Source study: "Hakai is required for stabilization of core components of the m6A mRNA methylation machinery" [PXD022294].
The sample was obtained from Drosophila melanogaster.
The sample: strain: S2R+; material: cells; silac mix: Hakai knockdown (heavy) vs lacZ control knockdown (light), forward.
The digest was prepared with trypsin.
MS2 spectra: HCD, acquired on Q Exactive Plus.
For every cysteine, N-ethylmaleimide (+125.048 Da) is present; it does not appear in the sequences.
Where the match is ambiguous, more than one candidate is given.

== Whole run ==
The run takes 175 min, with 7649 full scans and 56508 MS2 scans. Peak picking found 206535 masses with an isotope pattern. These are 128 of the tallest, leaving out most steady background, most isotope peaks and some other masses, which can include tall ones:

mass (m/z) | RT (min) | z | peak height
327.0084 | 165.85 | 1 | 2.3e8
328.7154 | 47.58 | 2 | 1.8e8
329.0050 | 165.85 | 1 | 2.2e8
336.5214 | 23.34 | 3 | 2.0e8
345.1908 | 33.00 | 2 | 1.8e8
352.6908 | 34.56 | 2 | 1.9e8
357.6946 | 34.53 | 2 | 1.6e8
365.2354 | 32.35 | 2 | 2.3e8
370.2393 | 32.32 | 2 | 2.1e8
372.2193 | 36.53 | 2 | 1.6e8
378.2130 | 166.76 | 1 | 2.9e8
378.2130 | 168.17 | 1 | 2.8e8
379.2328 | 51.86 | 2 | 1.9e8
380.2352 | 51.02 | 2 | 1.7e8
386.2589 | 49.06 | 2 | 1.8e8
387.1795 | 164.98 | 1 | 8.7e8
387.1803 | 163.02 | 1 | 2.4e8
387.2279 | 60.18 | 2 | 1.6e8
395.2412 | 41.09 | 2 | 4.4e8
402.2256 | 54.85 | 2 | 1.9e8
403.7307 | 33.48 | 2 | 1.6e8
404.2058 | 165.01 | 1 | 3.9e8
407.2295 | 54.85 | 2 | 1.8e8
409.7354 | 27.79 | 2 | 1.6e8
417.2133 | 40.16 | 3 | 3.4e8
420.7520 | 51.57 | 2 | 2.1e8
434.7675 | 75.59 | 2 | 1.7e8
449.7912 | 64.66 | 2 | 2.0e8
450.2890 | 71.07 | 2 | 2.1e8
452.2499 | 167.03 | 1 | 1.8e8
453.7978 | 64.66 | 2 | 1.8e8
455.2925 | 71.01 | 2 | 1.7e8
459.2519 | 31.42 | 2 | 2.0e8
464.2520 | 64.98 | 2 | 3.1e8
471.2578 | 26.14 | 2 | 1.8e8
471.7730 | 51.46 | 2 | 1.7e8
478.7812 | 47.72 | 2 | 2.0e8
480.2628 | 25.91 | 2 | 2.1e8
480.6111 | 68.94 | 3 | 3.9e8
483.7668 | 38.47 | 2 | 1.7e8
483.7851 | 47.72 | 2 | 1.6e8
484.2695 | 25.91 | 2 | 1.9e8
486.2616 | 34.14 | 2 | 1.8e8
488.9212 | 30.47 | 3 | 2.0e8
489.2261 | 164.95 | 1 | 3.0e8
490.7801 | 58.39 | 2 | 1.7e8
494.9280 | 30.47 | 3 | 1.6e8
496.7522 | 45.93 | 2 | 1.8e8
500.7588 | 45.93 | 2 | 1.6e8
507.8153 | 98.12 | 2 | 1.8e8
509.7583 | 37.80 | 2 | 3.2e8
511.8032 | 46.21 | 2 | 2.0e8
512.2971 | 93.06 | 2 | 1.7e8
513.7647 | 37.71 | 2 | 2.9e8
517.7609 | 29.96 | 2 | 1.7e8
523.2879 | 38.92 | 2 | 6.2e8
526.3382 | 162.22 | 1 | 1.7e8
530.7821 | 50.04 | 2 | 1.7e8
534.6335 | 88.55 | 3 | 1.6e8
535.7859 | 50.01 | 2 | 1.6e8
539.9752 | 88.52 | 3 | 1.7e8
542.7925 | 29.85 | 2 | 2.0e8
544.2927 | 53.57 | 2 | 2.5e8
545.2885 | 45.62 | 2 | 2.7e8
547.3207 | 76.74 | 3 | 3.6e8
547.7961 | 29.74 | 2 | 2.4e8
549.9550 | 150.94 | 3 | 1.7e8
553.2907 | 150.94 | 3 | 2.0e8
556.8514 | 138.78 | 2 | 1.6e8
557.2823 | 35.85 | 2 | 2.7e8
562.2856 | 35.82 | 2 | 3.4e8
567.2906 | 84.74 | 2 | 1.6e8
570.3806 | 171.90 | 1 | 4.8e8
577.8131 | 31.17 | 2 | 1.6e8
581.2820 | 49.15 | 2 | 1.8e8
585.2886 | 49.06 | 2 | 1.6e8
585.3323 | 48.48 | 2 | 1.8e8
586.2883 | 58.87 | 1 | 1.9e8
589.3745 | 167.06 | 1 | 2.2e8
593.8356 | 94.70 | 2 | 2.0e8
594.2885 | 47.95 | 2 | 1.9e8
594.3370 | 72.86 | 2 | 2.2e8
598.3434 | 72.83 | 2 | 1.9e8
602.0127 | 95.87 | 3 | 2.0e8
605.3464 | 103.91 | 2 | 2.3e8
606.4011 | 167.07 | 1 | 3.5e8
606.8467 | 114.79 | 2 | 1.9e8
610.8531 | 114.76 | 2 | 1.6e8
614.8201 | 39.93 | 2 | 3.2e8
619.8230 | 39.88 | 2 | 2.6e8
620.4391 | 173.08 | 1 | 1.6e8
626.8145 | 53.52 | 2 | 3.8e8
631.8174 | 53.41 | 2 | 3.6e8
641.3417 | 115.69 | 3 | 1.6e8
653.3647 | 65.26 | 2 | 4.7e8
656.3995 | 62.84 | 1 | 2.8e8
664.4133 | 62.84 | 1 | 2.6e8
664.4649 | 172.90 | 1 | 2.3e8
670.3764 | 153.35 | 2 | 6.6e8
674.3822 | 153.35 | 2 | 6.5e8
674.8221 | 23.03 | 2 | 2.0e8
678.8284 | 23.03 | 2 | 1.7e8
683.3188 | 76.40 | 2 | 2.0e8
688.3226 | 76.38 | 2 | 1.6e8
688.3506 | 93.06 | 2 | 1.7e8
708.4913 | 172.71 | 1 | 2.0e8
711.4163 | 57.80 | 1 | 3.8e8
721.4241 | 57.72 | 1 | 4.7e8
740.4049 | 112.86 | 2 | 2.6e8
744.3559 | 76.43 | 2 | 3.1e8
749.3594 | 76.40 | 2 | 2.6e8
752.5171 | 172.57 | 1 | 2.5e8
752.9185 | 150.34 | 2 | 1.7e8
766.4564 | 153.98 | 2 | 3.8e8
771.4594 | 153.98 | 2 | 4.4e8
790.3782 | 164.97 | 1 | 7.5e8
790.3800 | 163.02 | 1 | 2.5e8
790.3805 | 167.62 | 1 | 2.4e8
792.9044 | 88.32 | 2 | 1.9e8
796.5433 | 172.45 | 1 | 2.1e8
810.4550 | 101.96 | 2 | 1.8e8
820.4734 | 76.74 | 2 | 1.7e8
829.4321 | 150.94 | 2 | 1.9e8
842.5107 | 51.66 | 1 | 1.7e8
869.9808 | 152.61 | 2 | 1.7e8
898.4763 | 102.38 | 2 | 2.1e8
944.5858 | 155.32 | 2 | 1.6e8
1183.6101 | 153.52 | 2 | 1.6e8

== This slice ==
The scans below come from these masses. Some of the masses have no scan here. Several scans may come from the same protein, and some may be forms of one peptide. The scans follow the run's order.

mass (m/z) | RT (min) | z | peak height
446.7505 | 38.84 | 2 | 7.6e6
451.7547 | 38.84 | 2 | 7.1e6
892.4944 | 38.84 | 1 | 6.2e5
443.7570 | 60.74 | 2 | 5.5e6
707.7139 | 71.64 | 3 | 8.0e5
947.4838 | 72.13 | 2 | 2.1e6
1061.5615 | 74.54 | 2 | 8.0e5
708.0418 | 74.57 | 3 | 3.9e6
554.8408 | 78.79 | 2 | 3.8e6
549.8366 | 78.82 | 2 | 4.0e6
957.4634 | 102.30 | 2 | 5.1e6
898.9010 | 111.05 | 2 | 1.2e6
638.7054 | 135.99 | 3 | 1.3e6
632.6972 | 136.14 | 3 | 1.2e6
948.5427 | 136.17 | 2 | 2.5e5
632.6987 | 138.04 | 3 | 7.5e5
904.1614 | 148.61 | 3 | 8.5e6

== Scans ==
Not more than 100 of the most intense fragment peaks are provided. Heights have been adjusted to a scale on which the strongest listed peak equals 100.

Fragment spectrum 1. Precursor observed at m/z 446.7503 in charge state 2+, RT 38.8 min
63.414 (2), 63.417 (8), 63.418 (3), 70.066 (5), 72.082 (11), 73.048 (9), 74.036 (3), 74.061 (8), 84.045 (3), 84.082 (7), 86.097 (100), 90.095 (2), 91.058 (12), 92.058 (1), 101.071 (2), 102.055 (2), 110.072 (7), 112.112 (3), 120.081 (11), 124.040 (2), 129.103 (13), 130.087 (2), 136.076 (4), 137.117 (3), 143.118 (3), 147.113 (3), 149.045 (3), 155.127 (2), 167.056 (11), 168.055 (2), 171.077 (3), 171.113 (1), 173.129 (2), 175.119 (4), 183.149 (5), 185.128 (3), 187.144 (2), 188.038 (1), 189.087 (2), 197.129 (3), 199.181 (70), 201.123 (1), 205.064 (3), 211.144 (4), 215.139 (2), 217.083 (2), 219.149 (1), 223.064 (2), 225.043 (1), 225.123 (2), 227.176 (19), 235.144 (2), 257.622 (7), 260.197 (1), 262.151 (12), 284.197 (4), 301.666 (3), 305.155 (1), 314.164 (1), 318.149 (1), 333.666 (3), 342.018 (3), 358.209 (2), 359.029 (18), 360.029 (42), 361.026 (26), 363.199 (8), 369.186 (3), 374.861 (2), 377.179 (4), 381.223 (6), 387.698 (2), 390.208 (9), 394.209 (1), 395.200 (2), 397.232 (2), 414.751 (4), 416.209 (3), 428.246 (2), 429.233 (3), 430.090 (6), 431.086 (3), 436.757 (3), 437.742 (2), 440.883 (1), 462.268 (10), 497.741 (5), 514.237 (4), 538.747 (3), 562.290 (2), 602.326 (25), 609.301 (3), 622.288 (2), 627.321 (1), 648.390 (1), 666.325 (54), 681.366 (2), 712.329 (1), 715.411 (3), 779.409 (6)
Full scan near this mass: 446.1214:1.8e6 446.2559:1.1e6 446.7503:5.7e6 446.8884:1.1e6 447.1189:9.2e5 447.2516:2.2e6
Best hit: LLGM(ox)VTSR, confident
Peak identities: {"72.082": "imm(V)", "74.061": "imm(T)", "86.097": "imm(L/I)", "143.118": "LG-CO internal", "171.077": "TS-H2O internal", "171.113": "LG internal", "173.129": "VT-CO internal", "175.119": "y1", "189.087": "TS internal", "199.181": "a2", "201.123": "VT internal", "205.064": "GM(ox) internal", "227.176": "b2", "262.151": "y2", "284.197": "b3", "301.666": "y6-CH4SO++", "305.155": "y5++", "318.149": "LGM(ox) internal", "333.666": "y6++", "358.209": "y7-CH4SO++", "363.199": "y3", "390.208": "y7++", "414.751": "parent-CH4SO++", "437.742": "parent-H2O++", "462.268": "y4", "602.326": "y6-CH4SO", "609.301": "y5", "666.325": "y6", "715.411": "y7-CH4SO", "779.409": "y7"}

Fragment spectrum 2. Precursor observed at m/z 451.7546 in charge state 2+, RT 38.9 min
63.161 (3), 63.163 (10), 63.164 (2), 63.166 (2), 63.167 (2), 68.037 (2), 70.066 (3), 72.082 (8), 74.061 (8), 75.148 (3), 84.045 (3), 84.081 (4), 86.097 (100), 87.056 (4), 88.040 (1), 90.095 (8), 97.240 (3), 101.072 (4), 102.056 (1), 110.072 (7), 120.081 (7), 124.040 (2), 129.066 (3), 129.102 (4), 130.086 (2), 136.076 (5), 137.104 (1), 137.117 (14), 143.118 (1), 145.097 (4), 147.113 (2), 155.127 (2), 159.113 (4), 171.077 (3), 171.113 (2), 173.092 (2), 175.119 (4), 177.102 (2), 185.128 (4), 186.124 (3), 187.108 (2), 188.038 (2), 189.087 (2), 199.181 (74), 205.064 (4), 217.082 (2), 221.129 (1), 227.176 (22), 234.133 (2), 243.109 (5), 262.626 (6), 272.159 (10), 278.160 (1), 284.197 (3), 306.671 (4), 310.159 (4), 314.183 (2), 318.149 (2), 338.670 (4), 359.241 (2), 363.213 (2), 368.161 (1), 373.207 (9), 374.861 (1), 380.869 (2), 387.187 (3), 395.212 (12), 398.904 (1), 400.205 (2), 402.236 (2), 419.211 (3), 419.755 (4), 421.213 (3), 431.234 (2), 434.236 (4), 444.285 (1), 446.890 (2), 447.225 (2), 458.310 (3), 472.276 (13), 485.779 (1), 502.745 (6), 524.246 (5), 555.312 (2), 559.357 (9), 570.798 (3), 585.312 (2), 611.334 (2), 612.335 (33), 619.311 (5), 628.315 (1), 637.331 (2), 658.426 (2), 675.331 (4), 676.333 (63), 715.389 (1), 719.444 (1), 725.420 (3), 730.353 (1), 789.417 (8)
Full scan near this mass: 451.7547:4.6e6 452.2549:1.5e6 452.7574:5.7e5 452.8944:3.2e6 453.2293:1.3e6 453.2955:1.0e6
Against scan 1, this peptide measures about 10.01 Da heavier. The peaks in common include scan 1's b2 and b3. Shifted by that mass: that scan's y1 to 185.128, y2 to 272.159, y3 to 373.207, y4 to 472.276, y5 to 619.311.
Best hit: LLGM(ox)VTSR(+10), confident
Peak identities: {"72.082": "imm(V)", "74.061": "imm(T)", "86.097": "imm(L/I)", "143.118": "LG-CO internal", "171.077": "TS-H2O internal", "171.113": "LG internal", "185.128": "y1", "189.087": "TS internal", "199.181": "a2", "205.064": "GM(ox) internal", "227.176": "b2", "272.159": "y2", "278.160": "y5-CH4SO++", "284.197": "b3", "306.671": "y6-CH4SO++", "310.159": "y5++", "318.149": "LGM(ox) internal", "338.670": "y6++", "363.213": "y7-CH4SO++", "373.207": "y3", "395.212": "y7++", "419.755": "parent-CH4SO++", "431.234": "b4", "472.276": "y4", "555.312": "y5-CH4SO", "612.335": "y6-CH4SO", "619.311": "y5", "676.333": "y6", "725.420": "y7-CH4SO", "789.417": "y7"}

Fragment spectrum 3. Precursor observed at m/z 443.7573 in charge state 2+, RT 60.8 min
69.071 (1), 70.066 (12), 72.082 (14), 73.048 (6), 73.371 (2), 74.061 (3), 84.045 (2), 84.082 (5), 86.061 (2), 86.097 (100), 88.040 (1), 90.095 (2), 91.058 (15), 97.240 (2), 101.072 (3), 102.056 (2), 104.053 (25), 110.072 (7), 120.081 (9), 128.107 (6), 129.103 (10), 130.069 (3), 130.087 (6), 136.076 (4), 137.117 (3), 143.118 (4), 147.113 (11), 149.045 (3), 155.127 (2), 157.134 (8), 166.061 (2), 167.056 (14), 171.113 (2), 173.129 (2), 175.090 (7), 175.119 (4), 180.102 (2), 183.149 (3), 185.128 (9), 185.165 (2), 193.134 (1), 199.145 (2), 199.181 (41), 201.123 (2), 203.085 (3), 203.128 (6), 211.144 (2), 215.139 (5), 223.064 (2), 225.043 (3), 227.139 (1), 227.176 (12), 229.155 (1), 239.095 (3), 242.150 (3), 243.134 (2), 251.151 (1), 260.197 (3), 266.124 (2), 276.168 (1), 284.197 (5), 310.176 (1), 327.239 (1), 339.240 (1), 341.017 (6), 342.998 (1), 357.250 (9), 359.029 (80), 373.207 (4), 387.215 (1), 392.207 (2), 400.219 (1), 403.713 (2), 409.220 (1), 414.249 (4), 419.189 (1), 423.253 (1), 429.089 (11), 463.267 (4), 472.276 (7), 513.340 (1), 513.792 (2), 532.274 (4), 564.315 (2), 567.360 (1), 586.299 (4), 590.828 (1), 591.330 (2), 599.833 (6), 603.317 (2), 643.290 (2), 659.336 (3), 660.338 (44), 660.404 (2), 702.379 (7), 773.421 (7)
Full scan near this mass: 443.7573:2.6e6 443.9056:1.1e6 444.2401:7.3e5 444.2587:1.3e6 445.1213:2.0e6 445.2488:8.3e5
Against scan 2, this peptide measures about 15.99 Da lighter. The peaks in common include scan 2's b2, b3, y1, y3 and y4. Shifted by that mass, divided by the ion's charge: scan 2's y5 to 603.317, y6 to 660.338, y7 to 773.421, y7++ to 387.215.
Best hit: LLGMVTSR(+10), confident
Peak identities: {"72.082": "imm(V)", "74.061": "imm(T)", "86.097": "imm(L/I)", "104.053": "imm(M)", "143.118": "LG-CO internal", "171.113": "LG internal", "173.129": "VT-CO internal", "185.128": "y1", "199.181": "a2", "201.123": "VT internal", "227.176": "b2", "284.197": "b3", "373.207": "y3", "387.215": "y7++", "472.276": "y4", "603.317": "y5", "660.338": "y6", "702.379": "b7", "773.421": "y7"}

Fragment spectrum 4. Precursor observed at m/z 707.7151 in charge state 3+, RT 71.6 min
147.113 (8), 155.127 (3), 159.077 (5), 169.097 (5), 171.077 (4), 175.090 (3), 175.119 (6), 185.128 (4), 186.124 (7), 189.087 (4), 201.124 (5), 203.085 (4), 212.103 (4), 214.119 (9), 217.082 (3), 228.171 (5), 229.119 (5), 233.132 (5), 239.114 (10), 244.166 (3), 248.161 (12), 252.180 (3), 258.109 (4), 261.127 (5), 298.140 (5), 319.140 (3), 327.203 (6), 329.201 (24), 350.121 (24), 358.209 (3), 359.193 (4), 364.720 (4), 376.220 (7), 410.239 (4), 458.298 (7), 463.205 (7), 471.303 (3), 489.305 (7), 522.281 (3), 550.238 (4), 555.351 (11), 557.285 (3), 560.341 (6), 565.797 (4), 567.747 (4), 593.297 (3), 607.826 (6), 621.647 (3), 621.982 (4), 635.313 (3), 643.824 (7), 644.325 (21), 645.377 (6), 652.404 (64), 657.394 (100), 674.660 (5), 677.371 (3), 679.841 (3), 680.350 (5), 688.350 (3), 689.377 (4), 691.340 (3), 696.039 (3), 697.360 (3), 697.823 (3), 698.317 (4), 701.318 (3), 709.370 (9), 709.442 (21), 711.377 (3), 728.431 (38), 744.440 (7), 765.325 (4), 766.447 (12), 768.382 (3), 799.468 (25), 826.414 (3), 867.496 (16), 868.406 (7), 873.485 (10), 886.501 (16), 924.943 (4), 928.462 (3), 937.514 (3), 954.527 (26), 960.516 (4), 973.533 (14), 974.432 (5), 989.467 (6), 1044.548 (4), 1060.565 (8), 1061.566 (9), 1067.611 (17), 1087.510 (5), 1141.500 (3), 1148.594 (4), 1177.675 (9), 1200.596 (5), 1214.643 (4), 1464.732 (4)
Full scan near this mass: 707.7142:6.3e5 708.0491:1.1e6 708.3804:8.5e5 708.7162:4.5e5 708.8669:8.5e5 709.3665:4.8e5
Best hit: VKVNGFVESTSSSAAPAIQTK, confident
Peak identities: {"147.113": "y1", "159.077": "SA internal", "169.097": "AP internal", "171.077": "ST-H2O internal", "185.128": "AI internal", "186.124": "VN-CO internal", "189.087": "ST internal", "201.124": "VE-CO internal", "214.119": "VN internal", "217.082": "ES internal", "228.171": "b2", "229.119": "VE internal", "248.161": "y2", "319.140": "NGF internal", "329.201": "y6++", "358.209": "y3-H2O", "359.193": "y3-NH3", "364.720": "y7++", "376.220": "y3", "410.239": "PAIQ internal", "489.305": "y4", "522.281": "b10-H2O++", "560.341": "y5", "565.797": "b11-H2O++", "645.377": "b6", "657.394": "y6", "688.350": "b14-H2O++", "728.431": "y7", "744.440": "b7", "799.468": "y8", "873.485": "b8", "886.501": "y9", "960.516": "b9", "973.533": "y10", "1060.565": "y11", "1061.566": "b10", "1148.594": "b11", "1464.732": "b15"}

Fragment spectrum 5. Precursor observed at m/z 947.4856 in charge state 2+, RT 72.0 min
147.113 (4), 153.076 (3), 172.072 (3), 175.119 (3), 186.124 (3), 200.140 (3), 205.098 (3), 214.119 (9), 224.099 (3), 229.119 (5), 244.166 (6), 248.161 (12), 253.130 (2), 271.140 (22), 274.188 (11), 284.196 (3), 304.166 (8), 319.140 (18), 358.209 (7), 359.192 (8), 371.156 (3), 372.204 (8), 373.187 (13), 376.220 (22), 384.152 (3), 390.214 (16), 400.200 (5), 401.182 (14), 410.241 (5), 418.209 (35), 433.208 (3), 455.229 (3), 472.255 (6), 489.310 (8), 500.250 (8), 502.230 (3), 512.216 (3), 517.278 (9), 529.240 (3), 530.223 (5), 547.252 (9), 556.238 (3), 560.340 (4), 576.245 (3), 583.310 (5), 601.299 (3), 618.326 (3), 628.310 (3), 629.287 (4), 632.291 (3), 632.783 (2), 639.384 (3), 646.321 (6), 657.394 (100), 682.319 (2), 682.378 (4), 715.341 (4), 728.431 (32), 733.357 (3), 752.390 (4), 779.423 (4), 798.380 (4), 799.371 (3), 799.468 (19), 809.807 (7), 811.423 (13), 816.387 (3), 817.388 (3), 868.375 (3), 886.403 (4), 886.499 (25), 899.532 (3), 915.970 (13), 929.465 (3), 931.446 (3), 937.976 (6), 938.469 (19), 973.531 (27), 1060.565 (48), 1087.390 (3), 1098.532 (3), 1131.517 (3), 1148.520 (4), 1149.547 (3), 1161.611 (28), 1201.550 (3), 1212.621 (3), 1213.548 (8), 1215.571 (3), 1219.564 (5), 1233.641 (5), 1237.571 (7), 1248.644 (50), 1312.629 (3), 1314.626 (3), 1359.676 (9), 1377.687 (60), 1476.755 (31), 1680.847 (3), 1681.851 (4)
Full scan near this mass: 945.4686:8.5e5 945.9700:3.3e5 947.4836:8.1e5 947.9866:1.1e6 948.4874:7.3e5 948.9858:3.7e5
Against scan 4, this peptide measures about 227.17 Da lighter. The peaks in common include scan 4's y3, y5, y6, y7, y8, y9, y10 and y11. Shifted by that mass: that scan's b6 to 418.209 (b4 here), b7 to 517.278 (b5 here), b8 to 646.321 (b6 here), b9 to 733.357 (b7 here), b15 to 1237.571 (b13 here).
Best hit: VNGFVESTSSSAAPAIQTK, confident
Peak identities: {"147.113": "y1", "172.072": "NG internal", "186.124": "a2", "205.098": "GF internal", "214.119": "b2", "229.119": "VE internal", "248.161": "y2", "253.130": "b3-H2O", "271.140": "b3", "304.166": "GFV internal", "319.140": "NGF internal", "358.209": "y3-H2O", "359.192": "y3-NH3", "376.220": "y3", "390.214": "a4", "400.200": "b4-H2O", "401.182": "b4-NH3", "410.241": "PAIQ internal", "418.209": "b4", "433.208": "GFVE internal", "500.250": "b5-NH3", "517.278": "b5", "560.340": "y5", "618.326": "a6", "628.310": "b6-H2O", "639.384": "y6-H2O", "646.321": "b6", "657.394": "y6", "715.341": "b7-H2O", "728.431": "y7", "733.357": "b7", "799.468": "y8", "816.387": "b8-H2O", "817.388": "b8-H2O iso1", "886.499": "y9", "938.469": "parent-H2O++", "973.531": "y10", "1060.565": "y11", "1148.520": "b12-H2O", "1161.611": "y12", "1219.564": "b13-H2O", "1237.571": "b13", "1248.644": "y13", "1359.676": "y14-H2O", "1377.687": "y14", "1476.755": "y15", "1680.847": "y17", "1681.851": "y17 iso1"}

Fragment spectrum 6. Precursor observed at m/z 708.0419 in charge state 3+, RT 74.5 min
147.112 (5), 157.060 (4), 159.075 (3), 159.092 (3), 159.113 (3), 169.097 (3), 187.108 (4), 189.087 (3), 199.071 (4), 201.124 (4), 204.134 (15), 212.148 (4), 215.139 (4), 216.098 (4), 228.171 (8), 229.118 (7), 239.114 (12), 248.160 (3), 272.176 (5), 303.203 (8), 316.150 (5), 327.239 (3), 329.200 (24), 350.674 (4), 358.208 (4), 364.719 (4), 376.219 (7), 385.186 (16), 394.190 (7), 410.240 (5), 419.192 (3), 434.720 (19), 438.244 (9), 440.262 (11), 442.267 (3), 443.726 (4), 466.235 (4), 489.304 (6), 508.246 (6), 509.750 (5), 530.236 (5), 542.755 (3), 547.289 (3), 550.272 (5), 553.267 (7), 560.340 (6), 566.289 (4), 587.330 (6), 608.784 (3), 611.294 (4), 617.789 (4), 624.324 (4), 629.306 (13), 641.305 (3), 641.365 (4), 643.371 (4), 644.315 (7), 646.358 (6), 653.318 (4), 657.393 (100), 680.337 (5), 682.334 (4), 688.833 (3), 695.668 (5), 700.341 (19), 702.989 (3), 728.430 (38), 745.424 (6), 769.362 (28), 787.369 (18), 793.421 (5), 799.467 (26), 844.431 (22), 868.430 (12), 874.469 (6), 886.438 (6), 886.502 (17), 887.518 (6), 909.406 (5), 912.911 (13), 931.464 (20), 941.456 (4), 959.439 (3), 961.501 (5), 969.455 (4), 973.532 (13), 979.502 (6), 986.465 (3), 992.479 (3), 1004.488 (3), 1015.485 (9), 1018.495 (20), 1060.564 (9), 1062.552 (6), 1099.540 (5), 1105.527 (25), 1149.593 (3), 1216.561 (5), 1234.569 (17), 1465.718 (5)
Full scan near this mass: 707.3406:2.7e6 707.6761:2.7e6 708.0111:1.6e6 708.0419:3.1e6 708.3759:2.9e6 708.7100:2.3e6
Compared with scan 4, this peptide measures about 0.98 Da heavier. Recurring here: scan 4's y6, y6++, y7, y7++, y8, y9, y10 and y11. Moved by the same mass: that scan's b6 to 646.358, b7 to 745.424, b8 to 874.469, b9 to 961.501, b10 to 1062.552.
Best hit: VKVN(deam)GFVESTSSSAAPAIQTK, confident
Peak identities: {"147.112": "y1", "228.171": "b2", "248.160": "y2", "316.150": "VES internal", "327.239": "b3", "329.200": "y6++", "358.208": "y3-H2O", "364.719": "y7++", "376.219": "y3", "410.240": "PAIQ internal", "419.192": "VN(deam)GF internal", "442.267": "b4", "489.304": "y4", "560.340": "y5", "566.289": "b11-H2O++", "646.358": "b6", "653.318": "b13-H2O++", "657.393": "y6", "680.337": "y14-H2O++", "688.833": "b14-H2O++", "728.430": "y7", "745.424": "b7", "799.467": "y8", "874.469": "b8", "886.502": "y9", "961.501": "b9", "973.532": "y10", "979.502": "b20-H2O++", "1060.564": "y11", "1062.552": "b10", "1465.718": "b15"}

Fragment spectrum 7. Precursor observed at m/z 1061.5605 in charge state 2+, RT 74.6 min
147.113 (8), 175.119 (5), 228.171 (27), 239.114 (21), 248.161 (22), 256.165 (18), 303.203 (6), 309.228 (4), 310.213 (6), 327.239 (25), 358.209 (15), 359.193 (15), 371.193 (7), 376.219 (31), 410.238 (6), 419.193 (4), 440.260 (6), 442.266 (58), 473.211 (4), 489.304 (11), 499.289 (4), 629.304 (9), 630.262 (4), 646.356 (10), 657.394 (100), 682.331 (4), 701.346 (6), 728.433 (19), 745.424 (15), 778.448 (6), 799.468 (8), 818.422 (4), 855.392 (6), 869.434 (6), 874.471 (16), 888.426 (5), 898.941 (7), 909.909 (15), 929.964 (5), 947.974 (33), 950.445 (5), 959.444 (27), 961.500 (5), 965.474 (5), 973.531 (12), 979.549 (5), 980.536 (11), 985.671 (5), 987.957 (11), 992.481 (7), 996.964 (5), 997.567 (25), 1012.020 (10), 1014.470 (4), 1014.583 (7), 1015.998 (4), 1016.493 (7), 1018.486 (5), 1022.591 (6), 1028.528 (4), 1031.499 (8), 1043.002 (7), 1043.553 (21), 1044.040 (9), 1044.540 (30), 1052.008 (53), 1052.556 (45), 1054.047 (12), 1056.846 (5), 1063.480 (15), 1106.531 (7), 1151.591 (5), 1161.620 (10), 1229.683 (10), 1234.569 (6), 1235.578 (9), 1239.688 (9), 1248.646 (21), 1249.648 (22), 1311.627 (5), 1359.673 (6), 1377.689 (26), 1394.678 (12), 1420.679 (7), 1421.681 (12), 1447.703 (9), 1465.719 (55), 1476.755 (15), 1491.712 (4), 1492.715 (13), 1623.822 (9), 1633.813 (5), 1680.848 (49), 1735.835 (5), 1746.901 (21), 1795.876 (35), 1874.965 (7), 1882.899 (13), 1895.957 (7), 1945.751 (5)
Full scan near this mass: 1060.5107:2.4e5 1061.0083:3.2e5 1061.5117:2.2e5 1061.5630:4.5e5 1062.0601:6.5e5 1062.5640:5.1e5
The same neutral mass as scan 6, at another charge and at about the same time. Shared peaks include that scan's y1, y2, y3, y4, y6, y7, y8 and y10.
Best hit: VKVN(deam)GFVESTSSSAAPAIQTK, confident
Peak identities: {"147.113": "y1", "228.171": "b2", "248.161": "y2", "309.228": "b3-H2O", "310.213": "b3-NH3", "327.239": "b3", "358.209": "y3-H2O", "359.193": "y3-NH3", "376.219": "y3", "410.238": "PAIQ internal", "419.193": "VN(deam)GF internal", "442.266": "b4", "489.304": "y4", "499.289": "b5", "646.356": "b6", "657.394": "y6", "728.433": "y7", "745.424": "b7", "799.468": "y8", "874.471": "b8", "947.974": "y19++", "961.500": "b9", "973.531": "y10", "1012.020": "y20++", "1044.540": "b10-H2O", "1052.556": "parent-H2O++", "1161.620": "y12", "1248.646": "y13", "1249.648": "y13 iso1", "1359.673": "y14-H2O", "1377.689": "y14", "1394.678": "b14", "1447.703": "b15-H2O", "1465.719": "b15", "1476.755": "y15", "1623.822": "y16", "1633.813": "b17", "1680.848": "y17", "1746.901": "b18", "1795.876": "y18", "1874.965": "b19"}

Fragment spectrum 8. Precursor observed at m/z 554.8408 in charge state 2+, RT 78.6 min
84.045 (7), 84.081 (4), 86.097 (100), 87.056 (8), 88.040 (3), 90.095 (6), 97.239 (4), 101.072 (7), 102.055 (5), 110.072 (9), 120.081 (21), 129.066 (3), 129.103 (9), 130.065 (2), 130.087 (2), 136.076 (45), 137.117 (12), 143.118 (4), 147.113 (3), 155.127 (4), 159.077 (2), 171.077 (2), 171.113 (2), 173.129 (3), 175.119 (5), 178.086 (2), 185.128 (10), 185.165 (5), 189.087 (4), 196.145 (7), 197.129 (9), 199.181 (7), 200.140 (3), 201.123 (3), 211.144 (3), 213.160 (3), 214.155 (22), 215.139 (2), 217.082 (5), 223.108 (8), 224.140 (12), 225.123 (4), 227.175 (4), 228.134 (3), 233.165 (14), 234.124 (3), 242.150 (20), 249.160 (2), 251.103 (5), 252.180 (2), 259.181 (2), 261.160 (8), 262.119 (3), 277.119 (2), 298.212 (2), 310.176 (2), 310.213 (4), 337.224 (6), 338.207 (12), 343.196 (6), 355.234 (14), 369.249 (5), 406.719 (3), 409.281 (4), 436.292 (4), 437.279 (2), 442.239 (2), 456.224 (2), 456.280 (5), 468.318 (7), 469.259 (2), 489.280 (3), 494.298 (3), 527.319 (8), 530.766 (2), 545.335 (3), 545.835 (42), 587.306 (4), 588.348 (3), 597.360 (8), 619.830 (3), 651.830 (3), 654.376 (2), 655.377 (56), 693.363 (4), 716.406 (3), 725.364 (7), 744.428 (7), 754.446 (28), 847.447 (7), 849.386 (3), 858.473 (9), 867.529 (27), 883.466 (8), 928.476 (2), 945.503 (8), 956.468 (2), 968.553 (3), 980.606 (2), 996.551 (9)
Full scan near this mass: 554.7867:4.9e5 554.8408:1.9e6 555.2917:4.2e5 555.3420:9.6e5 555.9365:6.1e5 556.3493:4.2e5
Best hit: QLLVGAAIGTR(+10), confident
Peak identities: {"84.045": "imm(Q-NH3)", "86.097": "imm(L/I)", "101.072": "a1", "129.066": "GA internal", "143.118": "IG-CO internal", "159.077": "GT internal", "171.113": "IG internal", "185.128": "y1", "185.165": "LV-CO internal", "199.181": "LL-CO internal", "213.160": "LV internal", "214.155": "a2", "224.140": "b2-H2O", "225.123": "b2-NH3", "227.175": "LL internal", "228.134": "VGA internal", "242.150": "b2", "337.224": "b3-H2O", "338.207": "b3-NH3", "343.196": "y3", "355.234": "b3", "436.292": "b4-H2O", "437.279": "b4-NH3", "456.280": "y4", "494.298": "b5-NH3", "527.319": "y5", "545.835": "parent-H2O++", "655.377": "y7", "754.446": "y8", "867.529": "y9", "980.606": "y10"}

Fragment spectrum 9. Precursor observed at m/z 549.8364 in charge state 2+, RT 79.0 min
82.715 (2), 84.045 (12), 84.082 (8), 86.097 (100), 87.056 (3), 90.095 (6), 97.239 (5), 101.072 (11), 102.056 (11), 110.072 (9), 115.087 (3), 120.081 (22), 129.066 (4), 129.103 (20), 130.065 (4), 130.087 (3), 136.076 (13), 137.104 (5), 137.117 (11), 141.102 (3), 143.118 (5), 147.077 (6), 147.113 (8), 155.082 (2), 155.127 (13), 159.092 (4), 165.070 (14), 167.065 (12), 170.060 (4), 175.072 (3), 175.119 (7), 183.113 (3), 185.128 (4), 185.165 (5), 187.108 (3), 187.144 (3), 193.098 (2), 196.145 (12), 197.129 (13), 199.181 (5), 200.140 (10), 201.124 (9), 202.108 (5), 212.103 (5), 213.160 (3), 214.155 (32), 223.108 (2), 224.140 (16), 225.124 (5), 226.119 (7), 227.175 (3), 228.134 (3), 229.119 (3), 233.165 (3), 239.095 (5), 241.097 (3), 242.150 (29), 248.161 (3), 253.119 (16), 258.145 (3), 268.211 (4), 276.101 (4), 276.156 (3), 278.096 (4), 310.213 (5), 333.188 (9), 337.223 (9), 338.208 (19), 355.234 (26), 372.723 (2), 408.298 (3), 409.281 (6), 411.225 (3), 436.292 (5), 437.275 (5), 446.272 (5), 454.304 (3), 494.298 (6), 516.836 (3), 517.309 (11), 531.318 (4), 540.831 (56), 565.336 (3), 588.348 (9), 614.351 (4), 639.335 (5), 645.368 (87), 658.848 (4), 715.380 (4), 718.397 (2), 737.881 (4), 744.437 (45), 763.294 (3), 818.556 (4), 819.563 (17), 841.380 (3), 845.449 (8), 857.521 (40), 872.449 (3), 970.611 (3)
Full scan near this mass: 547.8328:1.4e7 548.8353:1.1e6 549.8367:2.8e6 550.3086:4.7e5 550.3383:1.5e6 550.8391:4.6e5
Relative to scan 8, this peptide measures about 10.01 Da lighter. Recurring here: scan 8's b2 and b3. Moved by the same mass: that scan's y1 to 175.119, y3 to 333.188, y4 to 446.272, y5 to 517.309, y7 to 645.368.
Best hit: QLLVGAAIGTR, confident
Peak identities: {"84.045": "imm(Q-NH3)", "86.097": "imm(L/I)", "101.072": "a1", "129.066": "GA internal", "175.119": "y1", "185.128": "AI internal", "185.165": "LV-CO internal", "199.181": "LL-CO internal", "213.160": "LV internal", "214.155": "a2", "224.140": "b2-H2O", "225.124": "b2-NH3", "227.175": "LL internal", "228.134": "VGA internal", "242.150": "b2", "333.188": "y3", "337.223": "b3-H2O", "338.208": "b3-NH3", "355.234": "b3", "372.723": "y8++", "436.292": "b4-H2O", "437.275": "b4-NH3", "446.272": "y4", "454.304": "b4", "494.298": "b5-NH3", "517.309": "y5", "540.831": "parent-H2O++", "565.336": "b6-NH3", "588.348": "y6", "645.368": "y7", "744.437": "y8", "857.521": "y9", "970.611": "y10"}

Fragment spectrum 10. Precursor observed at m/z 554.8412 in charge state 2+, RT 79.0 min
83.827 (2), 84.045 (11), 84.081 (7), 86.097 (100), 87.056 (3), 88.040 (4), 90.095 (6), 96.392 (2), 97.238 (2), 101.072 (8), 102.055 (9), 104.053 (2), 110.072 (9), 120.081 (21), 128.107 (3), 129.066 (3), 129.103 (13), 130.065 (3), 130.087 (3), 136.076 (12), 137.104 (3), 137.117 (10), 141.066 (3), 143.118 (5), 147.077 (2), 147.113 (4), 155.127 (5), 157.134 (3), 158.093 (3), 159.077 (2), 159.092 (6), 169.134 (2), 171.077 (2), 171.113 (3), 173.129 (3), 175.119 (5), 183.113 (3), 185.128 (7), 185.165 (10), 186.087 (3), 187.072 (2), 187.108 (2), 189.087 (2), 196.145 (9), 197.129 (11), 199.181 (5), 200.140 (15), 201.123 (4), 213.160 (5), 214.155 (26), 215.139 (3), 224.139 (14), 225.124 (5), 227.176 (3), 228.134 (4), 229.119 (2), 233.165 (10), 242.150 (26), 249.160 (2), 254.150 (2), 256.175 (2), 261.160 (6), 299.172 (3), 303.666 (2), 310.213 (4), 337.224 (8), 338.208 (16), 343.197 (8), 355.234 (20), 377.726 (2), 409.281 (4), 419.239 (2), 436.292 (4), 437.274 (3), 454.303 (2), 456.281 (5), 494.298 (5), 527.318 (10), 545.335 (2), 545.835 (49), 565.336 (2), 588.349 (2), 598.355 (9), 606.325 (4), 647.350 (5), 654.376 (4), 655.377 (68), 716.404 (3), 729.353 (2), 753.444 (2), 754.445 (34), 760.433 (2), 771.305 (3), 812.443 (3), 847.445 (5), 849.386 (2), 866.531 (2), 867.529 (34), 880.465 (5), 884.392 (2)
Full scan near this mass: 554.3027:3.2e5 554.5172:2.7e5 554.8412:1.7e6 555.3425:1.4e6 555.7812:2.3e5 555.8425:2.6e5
The same precursor as scan 8 and at about the same time. Recurring here: scan 8's b3, y1, y3, y4, y5, y7, y8 and y9.
Best hit: QLLVGAAIGTR(+10), confident
Peak identities: {"84.045": "imm(Q-NH3)", "86.097": "imm(L/I)", "101.072": "a1", "129.066": "GA internal", "141.066": "GT-H2O internal", "143.118": "IG-CO internal", "159.077": "GT internal", "171.113": "IG internal", "185.128": "y1", "185.165": "LV-CO internal", "199.181": "LL-CO internal", "213.160": "LV internal", "214.155": "a2", "224.139": "b2-H2O", "225.124": "b2-NH3", "227.176": "LL internal", "228.134": "VGA internal", "242.150": "b2", "299.172": "VGAA internal", "337.224": "b3-H2O", "338.208": "b3-NH3", "343.197": "y3", "355.234": "b3", "377.726": "y8++", "436.292": "b4-H2O", "437.274": "b4-NH3", "454.303": "b4", "456.281": "y4", "494.298": "b5-NH3", "527.318": "y5", "545.835": "parent-H2O++", "565.336": "b6-NH3", "598.355": "y6", "655.377": "y7", "754.445": "y8", "867.529": "y9"}

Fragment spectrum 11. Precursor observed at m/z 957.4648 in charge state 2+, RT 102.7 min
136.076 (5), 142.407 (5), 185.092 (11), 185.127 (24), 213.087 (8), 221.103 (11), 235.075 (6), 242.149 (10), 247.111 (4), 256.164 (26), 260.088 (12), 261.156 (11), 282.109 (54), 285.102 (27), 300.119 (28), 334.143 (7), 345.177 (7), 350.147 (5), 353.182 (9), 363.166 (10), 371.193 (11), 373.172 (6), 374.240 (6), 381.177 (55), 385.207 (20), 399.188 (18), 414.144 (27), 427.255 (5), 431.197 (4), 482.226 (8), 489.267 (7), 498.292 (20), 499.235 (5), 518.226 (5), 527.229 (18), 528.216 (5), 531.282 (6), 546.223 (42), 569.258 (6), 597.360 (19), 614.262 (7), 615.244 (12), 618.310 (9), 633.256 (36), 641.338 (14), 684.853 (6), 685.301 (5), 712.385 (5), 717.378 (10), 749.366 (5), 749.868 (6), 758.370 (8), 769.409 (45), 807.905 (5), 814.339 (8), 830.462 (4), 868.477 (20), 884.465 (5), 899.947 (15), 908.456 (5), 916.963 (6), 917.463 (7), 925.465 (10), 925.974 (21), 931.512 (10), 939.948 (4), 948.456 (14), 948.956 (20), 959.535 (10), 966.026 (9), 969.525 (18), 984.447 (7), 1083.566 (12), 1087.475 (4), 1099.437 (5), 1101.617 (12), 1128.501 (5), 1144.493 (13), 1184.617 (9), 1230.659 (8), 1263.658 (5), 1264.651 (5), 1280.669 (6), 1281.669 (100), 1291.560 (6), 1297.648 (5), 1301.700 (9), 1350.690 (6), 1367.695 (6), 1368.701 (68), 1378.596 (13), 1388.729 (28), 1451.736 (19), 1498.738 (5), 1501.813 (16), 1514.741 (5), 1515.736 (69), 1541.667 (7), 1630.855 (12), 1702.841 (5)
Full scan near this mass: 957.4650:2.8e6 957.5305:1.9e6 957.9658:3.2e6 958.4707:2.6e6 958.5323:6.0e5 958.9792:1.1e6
Best hit: DPSVM(ox)SPTNTVGDVLEAR(+10), confident
Peak identities: {"185.092": "a2", "185.127": "y1", "213.087": "b2", "235.075": "M(ox)S internal", "247.111": "VM(ox) internal", "256.164": "y2", "282.109": "b3-H2O", "300.119": "b3", "334.143": "SVM(ox) internal", "371.193": "a4", "373.172": "TVGD internal", "381.177": "b4-H2O", "385.207": "y3", "399.188": "b4", "431.197": "PSVM(ox) internal", "482.226": "b5-CH4SO", "498.292": "y4", "518.226": "a5", "528.216": "b5-H2O", "546.223": "b5", "569.258": "b6-CH4SO", "597.360": "y5", "615.244": "b6-H2O", "633.256": "b6", "641.338": "y12++", "684.853": "y13++", "712.385": "y6", "749.366": "y14-H2O++", "749.868": "y14-H2O++ iso1", "758.370": "y14++", "769.409": "y7", "807.905": "y15++", "868.477": "y8", "899.947": "y17++", "925.465": "parent-CH4SO++", "925.974": "parent-CH4SO++ iso1", "948.456": "parent-H2O++", "948.956": "parent-NH3++", "969.525": "y9", "1083.566": "y10", "1184.617": "y11", "1263.658": "y12-H2O", "1264.651": "y12-NH3", "1281.669": "y12", "1350.690": "y13-H2O", "1368.701": "y13", "1451.736": "y14-CH4SO", "1515.736": "y14"}

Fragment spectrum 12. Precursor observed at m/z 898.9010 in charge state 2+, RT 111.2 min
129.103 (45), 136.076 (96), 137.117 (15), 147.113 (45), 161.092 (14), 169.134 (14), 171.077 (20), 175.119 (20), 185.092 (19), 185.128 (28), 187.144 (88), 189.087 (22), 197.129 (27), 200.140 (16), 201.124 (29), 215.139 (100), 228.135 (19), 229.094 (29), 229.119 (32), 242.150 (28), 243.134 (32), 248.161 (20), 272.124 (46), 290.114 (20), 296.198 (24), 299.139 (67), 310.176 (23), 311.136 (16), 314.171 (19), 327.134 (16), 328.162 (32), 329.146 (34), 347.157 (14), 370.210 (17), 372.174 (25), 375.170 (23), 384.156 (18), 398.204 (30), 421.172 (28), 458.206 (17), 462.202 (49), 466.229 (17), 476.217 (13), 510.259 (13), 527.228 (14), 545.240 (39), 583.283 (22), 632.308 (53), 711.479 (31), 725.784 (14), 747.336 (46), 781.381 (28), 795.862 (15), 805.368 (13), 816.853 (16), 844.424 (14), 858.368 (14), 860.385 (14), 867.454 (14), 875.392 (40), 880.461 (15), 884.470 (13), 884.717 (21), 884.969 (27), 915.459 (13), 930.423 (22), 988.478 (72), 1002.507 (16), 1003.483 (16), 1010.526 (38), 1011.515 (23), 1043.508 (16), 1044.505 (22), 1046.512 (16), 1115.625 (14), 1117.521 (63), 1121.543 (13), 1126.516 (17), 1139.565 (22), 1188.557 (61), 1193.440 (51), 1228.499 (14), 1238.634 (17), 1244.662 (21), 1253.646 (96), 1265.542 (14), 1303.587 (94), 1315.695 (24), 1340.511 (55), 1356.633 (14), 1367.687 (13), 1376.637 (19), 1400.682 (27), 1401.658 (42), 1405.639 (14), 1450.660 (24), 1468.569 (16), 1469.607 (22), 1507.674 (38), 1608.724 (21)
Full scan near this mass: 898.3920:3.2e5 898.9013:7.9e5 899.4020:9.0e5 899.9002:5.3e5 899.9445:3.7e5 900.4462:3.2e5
Best hit: STTGFDAELQDGLSCK, fairly confident
Peak identities: {"129.103": "y1-H2O", "147.113": "y1", "161.092": "a2", "171.077": "b2-H2O", "189.087": "b2", "272.124": "b3-H2O", "314.171": "AEL internal", "329.146": "b4-H2O", "347.157": "b4", "375.170": "y2", "421.172": "TGFD internal", "462.202": "y3", "476.217": "b5-H2O", "632.308": "y5", "747.336": "y6", "795.862": "y14-H2O++", "858.368": "y7-NH3", "875.392": "y7", "988.478": "y8", "1117.521": "y9", "1188.557": "y10", "1303.587": "y11", "1450.660": "y12", "1507.674": "y13", "1608.724": "y14"}

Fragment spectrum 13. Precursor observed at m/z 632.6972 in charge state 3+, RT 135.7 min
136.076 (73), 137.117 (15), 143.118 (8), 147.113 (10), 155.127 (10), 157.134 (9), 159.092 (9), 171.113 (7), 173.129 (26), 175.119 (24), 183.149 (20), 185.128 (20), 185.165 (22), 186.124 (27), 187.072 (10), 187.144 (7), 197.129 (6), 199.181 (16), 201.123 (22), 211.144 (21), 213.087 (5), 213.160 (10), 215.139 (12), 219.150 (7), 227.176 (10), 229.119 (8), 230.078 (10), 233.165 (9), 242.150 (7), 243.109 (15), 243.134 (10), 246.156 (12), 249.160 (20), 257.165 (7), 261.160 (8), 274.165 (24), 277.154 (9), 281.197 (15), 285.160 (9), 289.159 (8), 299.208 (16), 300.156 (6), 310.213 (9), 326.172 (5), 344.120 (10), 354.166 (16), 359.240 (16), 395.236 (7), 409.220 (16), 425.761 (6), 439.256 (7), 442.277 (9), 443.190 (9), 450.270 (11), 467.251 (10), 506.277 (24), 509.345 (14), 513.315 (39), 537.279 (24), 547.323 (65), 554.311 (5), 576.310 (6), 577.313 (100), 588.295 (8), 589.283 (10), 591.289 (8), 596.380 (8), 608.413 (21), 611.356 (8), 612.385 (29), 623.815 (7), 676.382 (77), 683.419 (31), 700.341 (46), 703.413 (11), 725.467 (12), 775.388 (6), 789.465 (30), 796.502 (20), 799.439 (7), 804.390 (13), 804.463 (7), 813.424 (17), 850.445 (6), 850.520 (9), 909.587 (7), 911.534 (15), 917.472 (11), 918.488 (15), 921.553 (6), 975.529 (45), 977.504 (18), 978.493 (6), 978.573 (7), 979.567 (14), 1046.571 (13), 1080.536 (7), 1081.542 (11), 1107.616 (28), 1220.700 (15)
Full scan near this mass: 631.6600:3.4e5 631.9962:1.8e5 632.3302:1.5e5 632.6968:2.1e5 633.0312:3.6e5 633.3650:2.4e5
Best hit: GKLPIVNQAGELVAM(ox)IAR, confident
Peak identities: {"175.119": "y1", "186.124": "b2", "246.156": "y2", "281.197": "b3-H2O", "289.159": "y5++", "299.208": "b3", "300.156": "GEL internal", "310.213": "PIV internal", "359.240": "y3", "395.236": "y7++", "425.761": "b8++", "442.277": "y4-CH4SO", "506.277": "y4", "509.345": "b5", "513.315": "y5-CH4SO", "554.311": "b11++", "577.313": "y5", "608.413": "b6", "612.385": "y6-CH4SO", "676.382": "y6", "725.467": "y7-CH4SO", "789.465": "y7", "799.439": "y15++", "850.520": "b8", "911.534": "y9-CH4SO", "921.553": "b9", "975.529": "y9", "978.573": "b10", "1046.571": "y10", "1107.616": "b11", "1220.700": "b12"}

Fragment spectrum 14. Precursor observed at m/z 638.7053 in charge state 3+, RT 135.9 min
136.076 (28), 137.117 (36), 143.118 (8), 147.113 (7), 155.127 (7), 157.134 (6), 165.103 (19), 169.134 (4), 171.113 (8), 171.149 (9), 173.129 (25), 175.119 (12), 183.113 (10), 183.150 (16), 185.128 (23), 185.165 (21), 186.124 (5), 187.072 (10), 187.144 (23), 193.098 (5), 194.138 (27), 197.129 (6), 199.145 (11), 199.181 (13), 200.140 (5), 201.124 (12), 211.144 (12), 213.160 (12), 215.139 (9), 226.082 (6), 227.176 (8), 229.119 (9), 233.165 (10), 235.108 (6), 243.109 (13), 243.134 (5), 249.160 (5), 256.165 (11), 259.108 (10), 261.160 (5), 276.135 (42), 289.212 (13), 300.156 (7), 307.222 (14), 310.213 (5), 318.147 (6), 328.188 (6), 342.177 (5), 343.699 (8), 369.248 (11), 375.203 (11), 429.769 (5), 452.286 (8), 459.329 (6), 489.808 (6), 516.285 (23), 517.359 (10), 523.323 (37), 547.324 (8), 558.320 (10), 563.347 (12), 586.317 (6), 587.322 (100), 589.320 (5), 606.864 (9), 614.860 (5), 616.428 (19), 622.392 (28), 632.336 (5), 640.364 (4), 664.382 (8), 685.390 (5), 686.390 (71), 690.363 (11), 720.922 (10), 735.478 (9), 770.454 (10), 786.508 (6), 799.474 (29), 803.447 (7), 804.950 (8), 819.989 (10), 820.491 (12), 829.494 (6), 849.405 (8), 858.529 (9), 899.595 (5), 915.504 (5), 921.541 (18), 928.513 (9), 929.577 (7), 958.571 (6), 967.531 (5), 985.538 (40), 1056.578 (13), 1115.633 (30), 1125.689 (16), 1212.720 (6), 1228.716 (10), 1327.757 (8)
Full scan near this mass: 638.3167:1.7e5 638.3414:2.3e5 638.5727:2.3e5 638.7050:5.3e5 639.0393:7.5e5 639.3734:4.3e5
Best hit: GK(+8)LPIVNQAGELVAM(ox)IAR(+10), confident
Peak identities: {"143.118": "VA-CO internal", "171.113": "VA internal", "183.150": "LP-CO internal", "185.128": "y1", "185.165": "IV-CO internal", "187.072": "GE internal", "194.138": "b2", "211.144": "LP internal", "213.160": "IV internal", "215.139": "EL-CO internal", "243.109": "NQ internal", "243.134": "EL internal", "256.165": "y2", "289.212": "b3-H2O", "300.156": "GEL internal", "307.222": "b3", "310.213": "PIV internal", "318.147": "VAM(ox) internal", "342.177": "VNQ internal", "343.699": "y6++", "369.248": "y3", "429.769": "b8++", "452.286": "y4-CH4SO", "516.285": "y4", "517.359": "b5", "523.323": "y5-CH4SO", "558.320": "b11++", "587.322": "y5", "614.860": "b12++", "616.428": "b6", "622.392": "y6-CH4SO", "686.390": "y6", "735.478": "y7-CH4SO", "799.474": "y7", "858.529": "b8", "921.541": "y9-CH4SO", "928.513": "y8", "967.531": "y9-H2O", "985.538": "y9", "1056.578": "y10", "1115.633": "b11", "1228.716": "b12"}

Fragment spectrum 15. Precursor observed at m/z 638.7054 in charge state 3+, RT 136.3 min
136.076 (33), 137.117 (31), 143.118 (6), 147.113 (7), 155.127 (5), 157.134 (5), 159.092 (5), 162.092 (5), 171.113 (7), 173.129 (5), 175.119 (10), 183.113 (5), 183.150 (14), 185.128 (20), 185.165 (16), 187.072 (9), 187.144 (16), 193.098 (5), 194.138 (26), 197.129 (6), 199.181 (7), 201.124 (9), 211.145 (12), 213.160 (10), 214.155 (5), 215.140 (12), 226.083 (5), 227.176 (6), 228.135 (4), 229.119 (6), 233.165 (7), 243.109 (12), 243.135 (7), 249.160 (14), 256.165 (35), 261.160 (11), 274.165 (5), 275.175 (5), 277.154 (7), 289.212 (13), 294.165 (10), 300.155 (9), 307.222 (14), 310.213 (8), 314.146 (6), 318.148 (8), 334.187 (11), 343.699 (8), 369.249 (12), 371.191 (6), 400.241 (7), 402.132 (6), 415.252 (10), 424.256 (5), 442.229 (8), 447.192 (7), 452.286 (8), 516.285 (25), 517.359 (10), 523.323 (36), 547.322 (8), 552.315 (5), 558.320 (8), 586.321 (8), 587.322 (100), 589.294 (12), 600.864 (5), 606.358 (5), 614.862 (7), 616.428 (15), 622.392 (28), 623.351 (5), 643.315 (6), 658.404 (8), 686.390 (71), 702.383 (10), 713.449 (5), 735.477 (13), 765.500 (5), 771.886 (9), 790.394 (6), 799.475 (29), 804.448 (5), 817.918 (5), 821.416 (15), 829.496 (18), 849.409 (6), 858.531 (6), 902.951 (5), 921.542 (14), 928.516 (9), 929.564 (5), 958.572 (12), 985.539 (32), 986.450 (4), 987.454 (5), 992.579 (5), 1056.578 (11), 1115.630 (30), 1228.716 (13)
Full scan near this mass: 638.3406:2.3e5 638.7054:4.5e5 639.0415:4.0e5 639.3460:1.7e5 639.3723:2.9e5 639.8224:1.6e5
The same precursor as scan 14 and at about the same time. Recurring here: that scan's y4, y5, y6, y6++, y7, y8, y9 and y10.
Best hit: GK(+8)LPIVNQAGELVAM(ox)IAR(+10), confident
Peak identities: {"143.118": "VA-CO internal", "171.113": "VA internal", "183.150": "LP-CO internal", "185.128": "y1", "185.165": "IV-CO internal", "187.072": "GE internal", "194.138": "b2", "211.145": "LP internal", "213.160": "IV internal", "215.140": "EL-CO internal", "243.109": "NQ internal", "243.135": "EL internal", "256.165": "y2", "289.212": "b3-H2O", "294.165": "y5++", "300.155": "GEL internal", "307.222": "b3", "310.213": "PIV internal", "314.146": "NQA internal", "318.148": "VAM(ox) internal", "343.699": "y6++", "369.249": "y3", "371.191": "AGEL internal", "400.241": "y7++", "424.256": "PIVN internal", "452.286": "y4-CH4SO", "516.285": "y4", "517.359": "b5", "523.323": "y5-CH4SO", "552.315": "PIVNQ internal", "558.320": "b11++", "587.322": "y5", "614.862": "b12++", "616.428": "b6", "622.392": "y6-CH4SO", "623.351": "PIVNQA internal", "686.390": "y6", "713.449": "b7-NH3", "735.477": "y7-CH4SO", "799.475": "y7", "804.448": "y15++", "858.531": "b8", "921.542": "y9-CH4SO", "928.516": "y8", "929.564": "b9", "985.539": "y9", "992.579": "y10-CH4SO", "1056.578": "y10", "1115.630": "b11", "1228.716": "b12"}

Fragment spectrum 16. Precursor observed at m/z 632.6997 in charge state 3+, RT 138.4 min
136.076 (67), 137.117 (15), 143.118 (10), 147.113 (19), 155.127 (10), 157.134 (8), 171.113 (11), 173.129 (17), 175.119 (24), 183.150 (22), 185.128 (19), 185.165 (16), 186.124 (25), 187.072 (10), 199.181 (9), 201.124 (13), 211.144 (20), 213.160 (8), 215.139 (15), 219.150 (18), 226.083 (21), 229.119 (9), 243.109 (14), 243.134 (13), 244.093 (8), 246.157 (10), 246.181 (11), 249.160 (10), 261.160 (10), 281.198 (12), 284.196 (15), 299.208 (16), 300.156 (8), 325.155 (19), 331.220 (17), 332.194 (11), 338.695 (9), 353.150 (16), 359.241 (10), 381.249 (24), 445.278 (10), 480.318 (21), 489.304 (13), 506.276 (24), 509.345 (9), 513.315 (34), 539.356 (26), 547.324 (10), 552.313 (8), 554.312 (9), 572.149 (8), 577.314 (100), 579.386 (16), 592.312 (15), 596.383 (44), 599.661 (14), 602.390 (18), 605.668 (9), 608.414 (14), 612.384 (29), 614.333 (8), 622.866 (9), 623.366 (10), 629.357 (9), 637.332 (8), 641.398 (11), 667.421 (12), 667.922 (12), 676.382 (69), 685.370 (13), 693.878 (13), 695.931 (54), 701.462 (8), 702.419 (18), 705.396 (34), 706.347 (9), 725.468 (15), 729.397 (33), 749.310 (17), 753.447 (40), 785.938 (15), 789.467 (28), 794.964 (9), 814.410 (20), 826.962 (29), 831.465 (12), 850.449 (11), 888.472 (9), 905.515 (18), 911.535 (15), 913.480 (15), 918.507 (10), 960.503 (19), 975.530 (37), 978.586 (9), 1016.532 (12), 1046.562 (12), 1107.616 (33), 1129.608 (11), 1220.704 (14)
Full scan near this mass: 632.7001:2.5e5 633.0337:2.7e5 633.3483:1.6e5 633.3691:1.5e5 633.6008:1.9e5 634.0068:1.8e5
Same precursor as scan 13, but 3 min later. Recurring here: scan 13's y2, y3, y4, y5, y6, y7, y9 and y10.
Best hit: GKLPIVNQAGELVAM(ox)IAR, confident
Peak identities: {"175.119": "y1", "186.124": "b2", "246.157": "y2", "281.198": "b3-H2O", "284.196": "LVA internal", "299.208": "b3", "300.156": "GEL internal", "338.695": "y6++", "359.241": "y3", "506.276": "y4", "509.345": "b5", "513.315": "y5-CH4SO", "552.313": "PIVNQ internal", "554.312": "b11++", "577.314": "y5", "608.414": "b6", "612.384": "y6-CH4SO", "676.382": "y6", "685.370": "y13-H2O++", "725.468": "y7-CH4SO", "789.467": "y7", "911.535": "y9-CH4SO", "918.507": "y8", "975.530": "y9", "1046.562": "y10", "1107.616": "b11", "1220.704": "b12"}
Further peaks fit a co-eluting peptide: KLSPIYEELAEKLQDEDVAIVK [z=4] - y1 147.113, y2 246.181, b5 539.356, b6 702.419, b7 831.465, y8 888.472, b8 960.503, y9 1016.532, y10 1129.608

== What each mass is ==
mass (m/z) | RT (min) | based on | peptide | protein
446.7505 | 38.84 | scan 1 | LLGM(ox)VTSR | ras
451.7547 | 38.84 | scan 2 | LLGM(ox)VTSR(+10) | ras
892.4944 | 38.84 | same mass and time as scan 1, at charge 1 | LLGM(ox)VTSR | ras
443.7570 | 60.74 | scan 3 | LLGMVTSR(+10) | ras
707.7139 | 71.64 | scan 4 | VKVNGFVESTSSSAAPAIQTK | ras
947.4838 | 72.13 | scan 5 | VNGFVESTSSSAAPAIQTK | ras
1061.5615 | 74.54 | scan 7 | VKVN(deam)GFVESTSSSAAPAIQTK | ras
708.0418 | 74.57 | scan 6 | VKVN(deam)GFVESTSSSAAPAIQTK | ras
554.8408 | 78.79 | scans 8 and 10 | QLLVGAAIGTR(+10) | ras
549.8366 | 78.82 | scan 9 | QLLVGAAIGTR | ras
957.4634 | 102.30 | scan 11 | DPSVM(ox)SPTNTVGDVLEAR(+10) | ras
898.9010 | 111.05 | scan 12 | STTGFDAELQDGLSCK | ras
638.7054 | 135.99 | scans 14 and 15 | GK(+8)LPIVNQAGELVAM(ox)IAR(+10) | ras
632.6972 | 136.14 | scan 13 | GKLPIVNQAGELVAM(ox)IAR | ras
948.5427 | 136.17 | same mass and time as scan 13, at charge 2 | GKLPIVNQAGELVAM(ox)IAR | ras
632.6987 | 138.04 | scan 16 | GKLPIVNQAGELVAM(ox)IAR | ras
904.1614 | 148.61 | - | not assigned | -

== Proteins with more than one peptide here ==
- Scans 1, 2, 3, 4, 5, 6, 7, 8, 9, 10, 11, 12, 13, 14, 15 and 16: 7 peptides of Inosine-5'-monophosphate dehydrogenase (ras, Q07152). These scans cover residues 7-43, 139-156, 176-183, 226-243 and 262-272 of its 537 residues.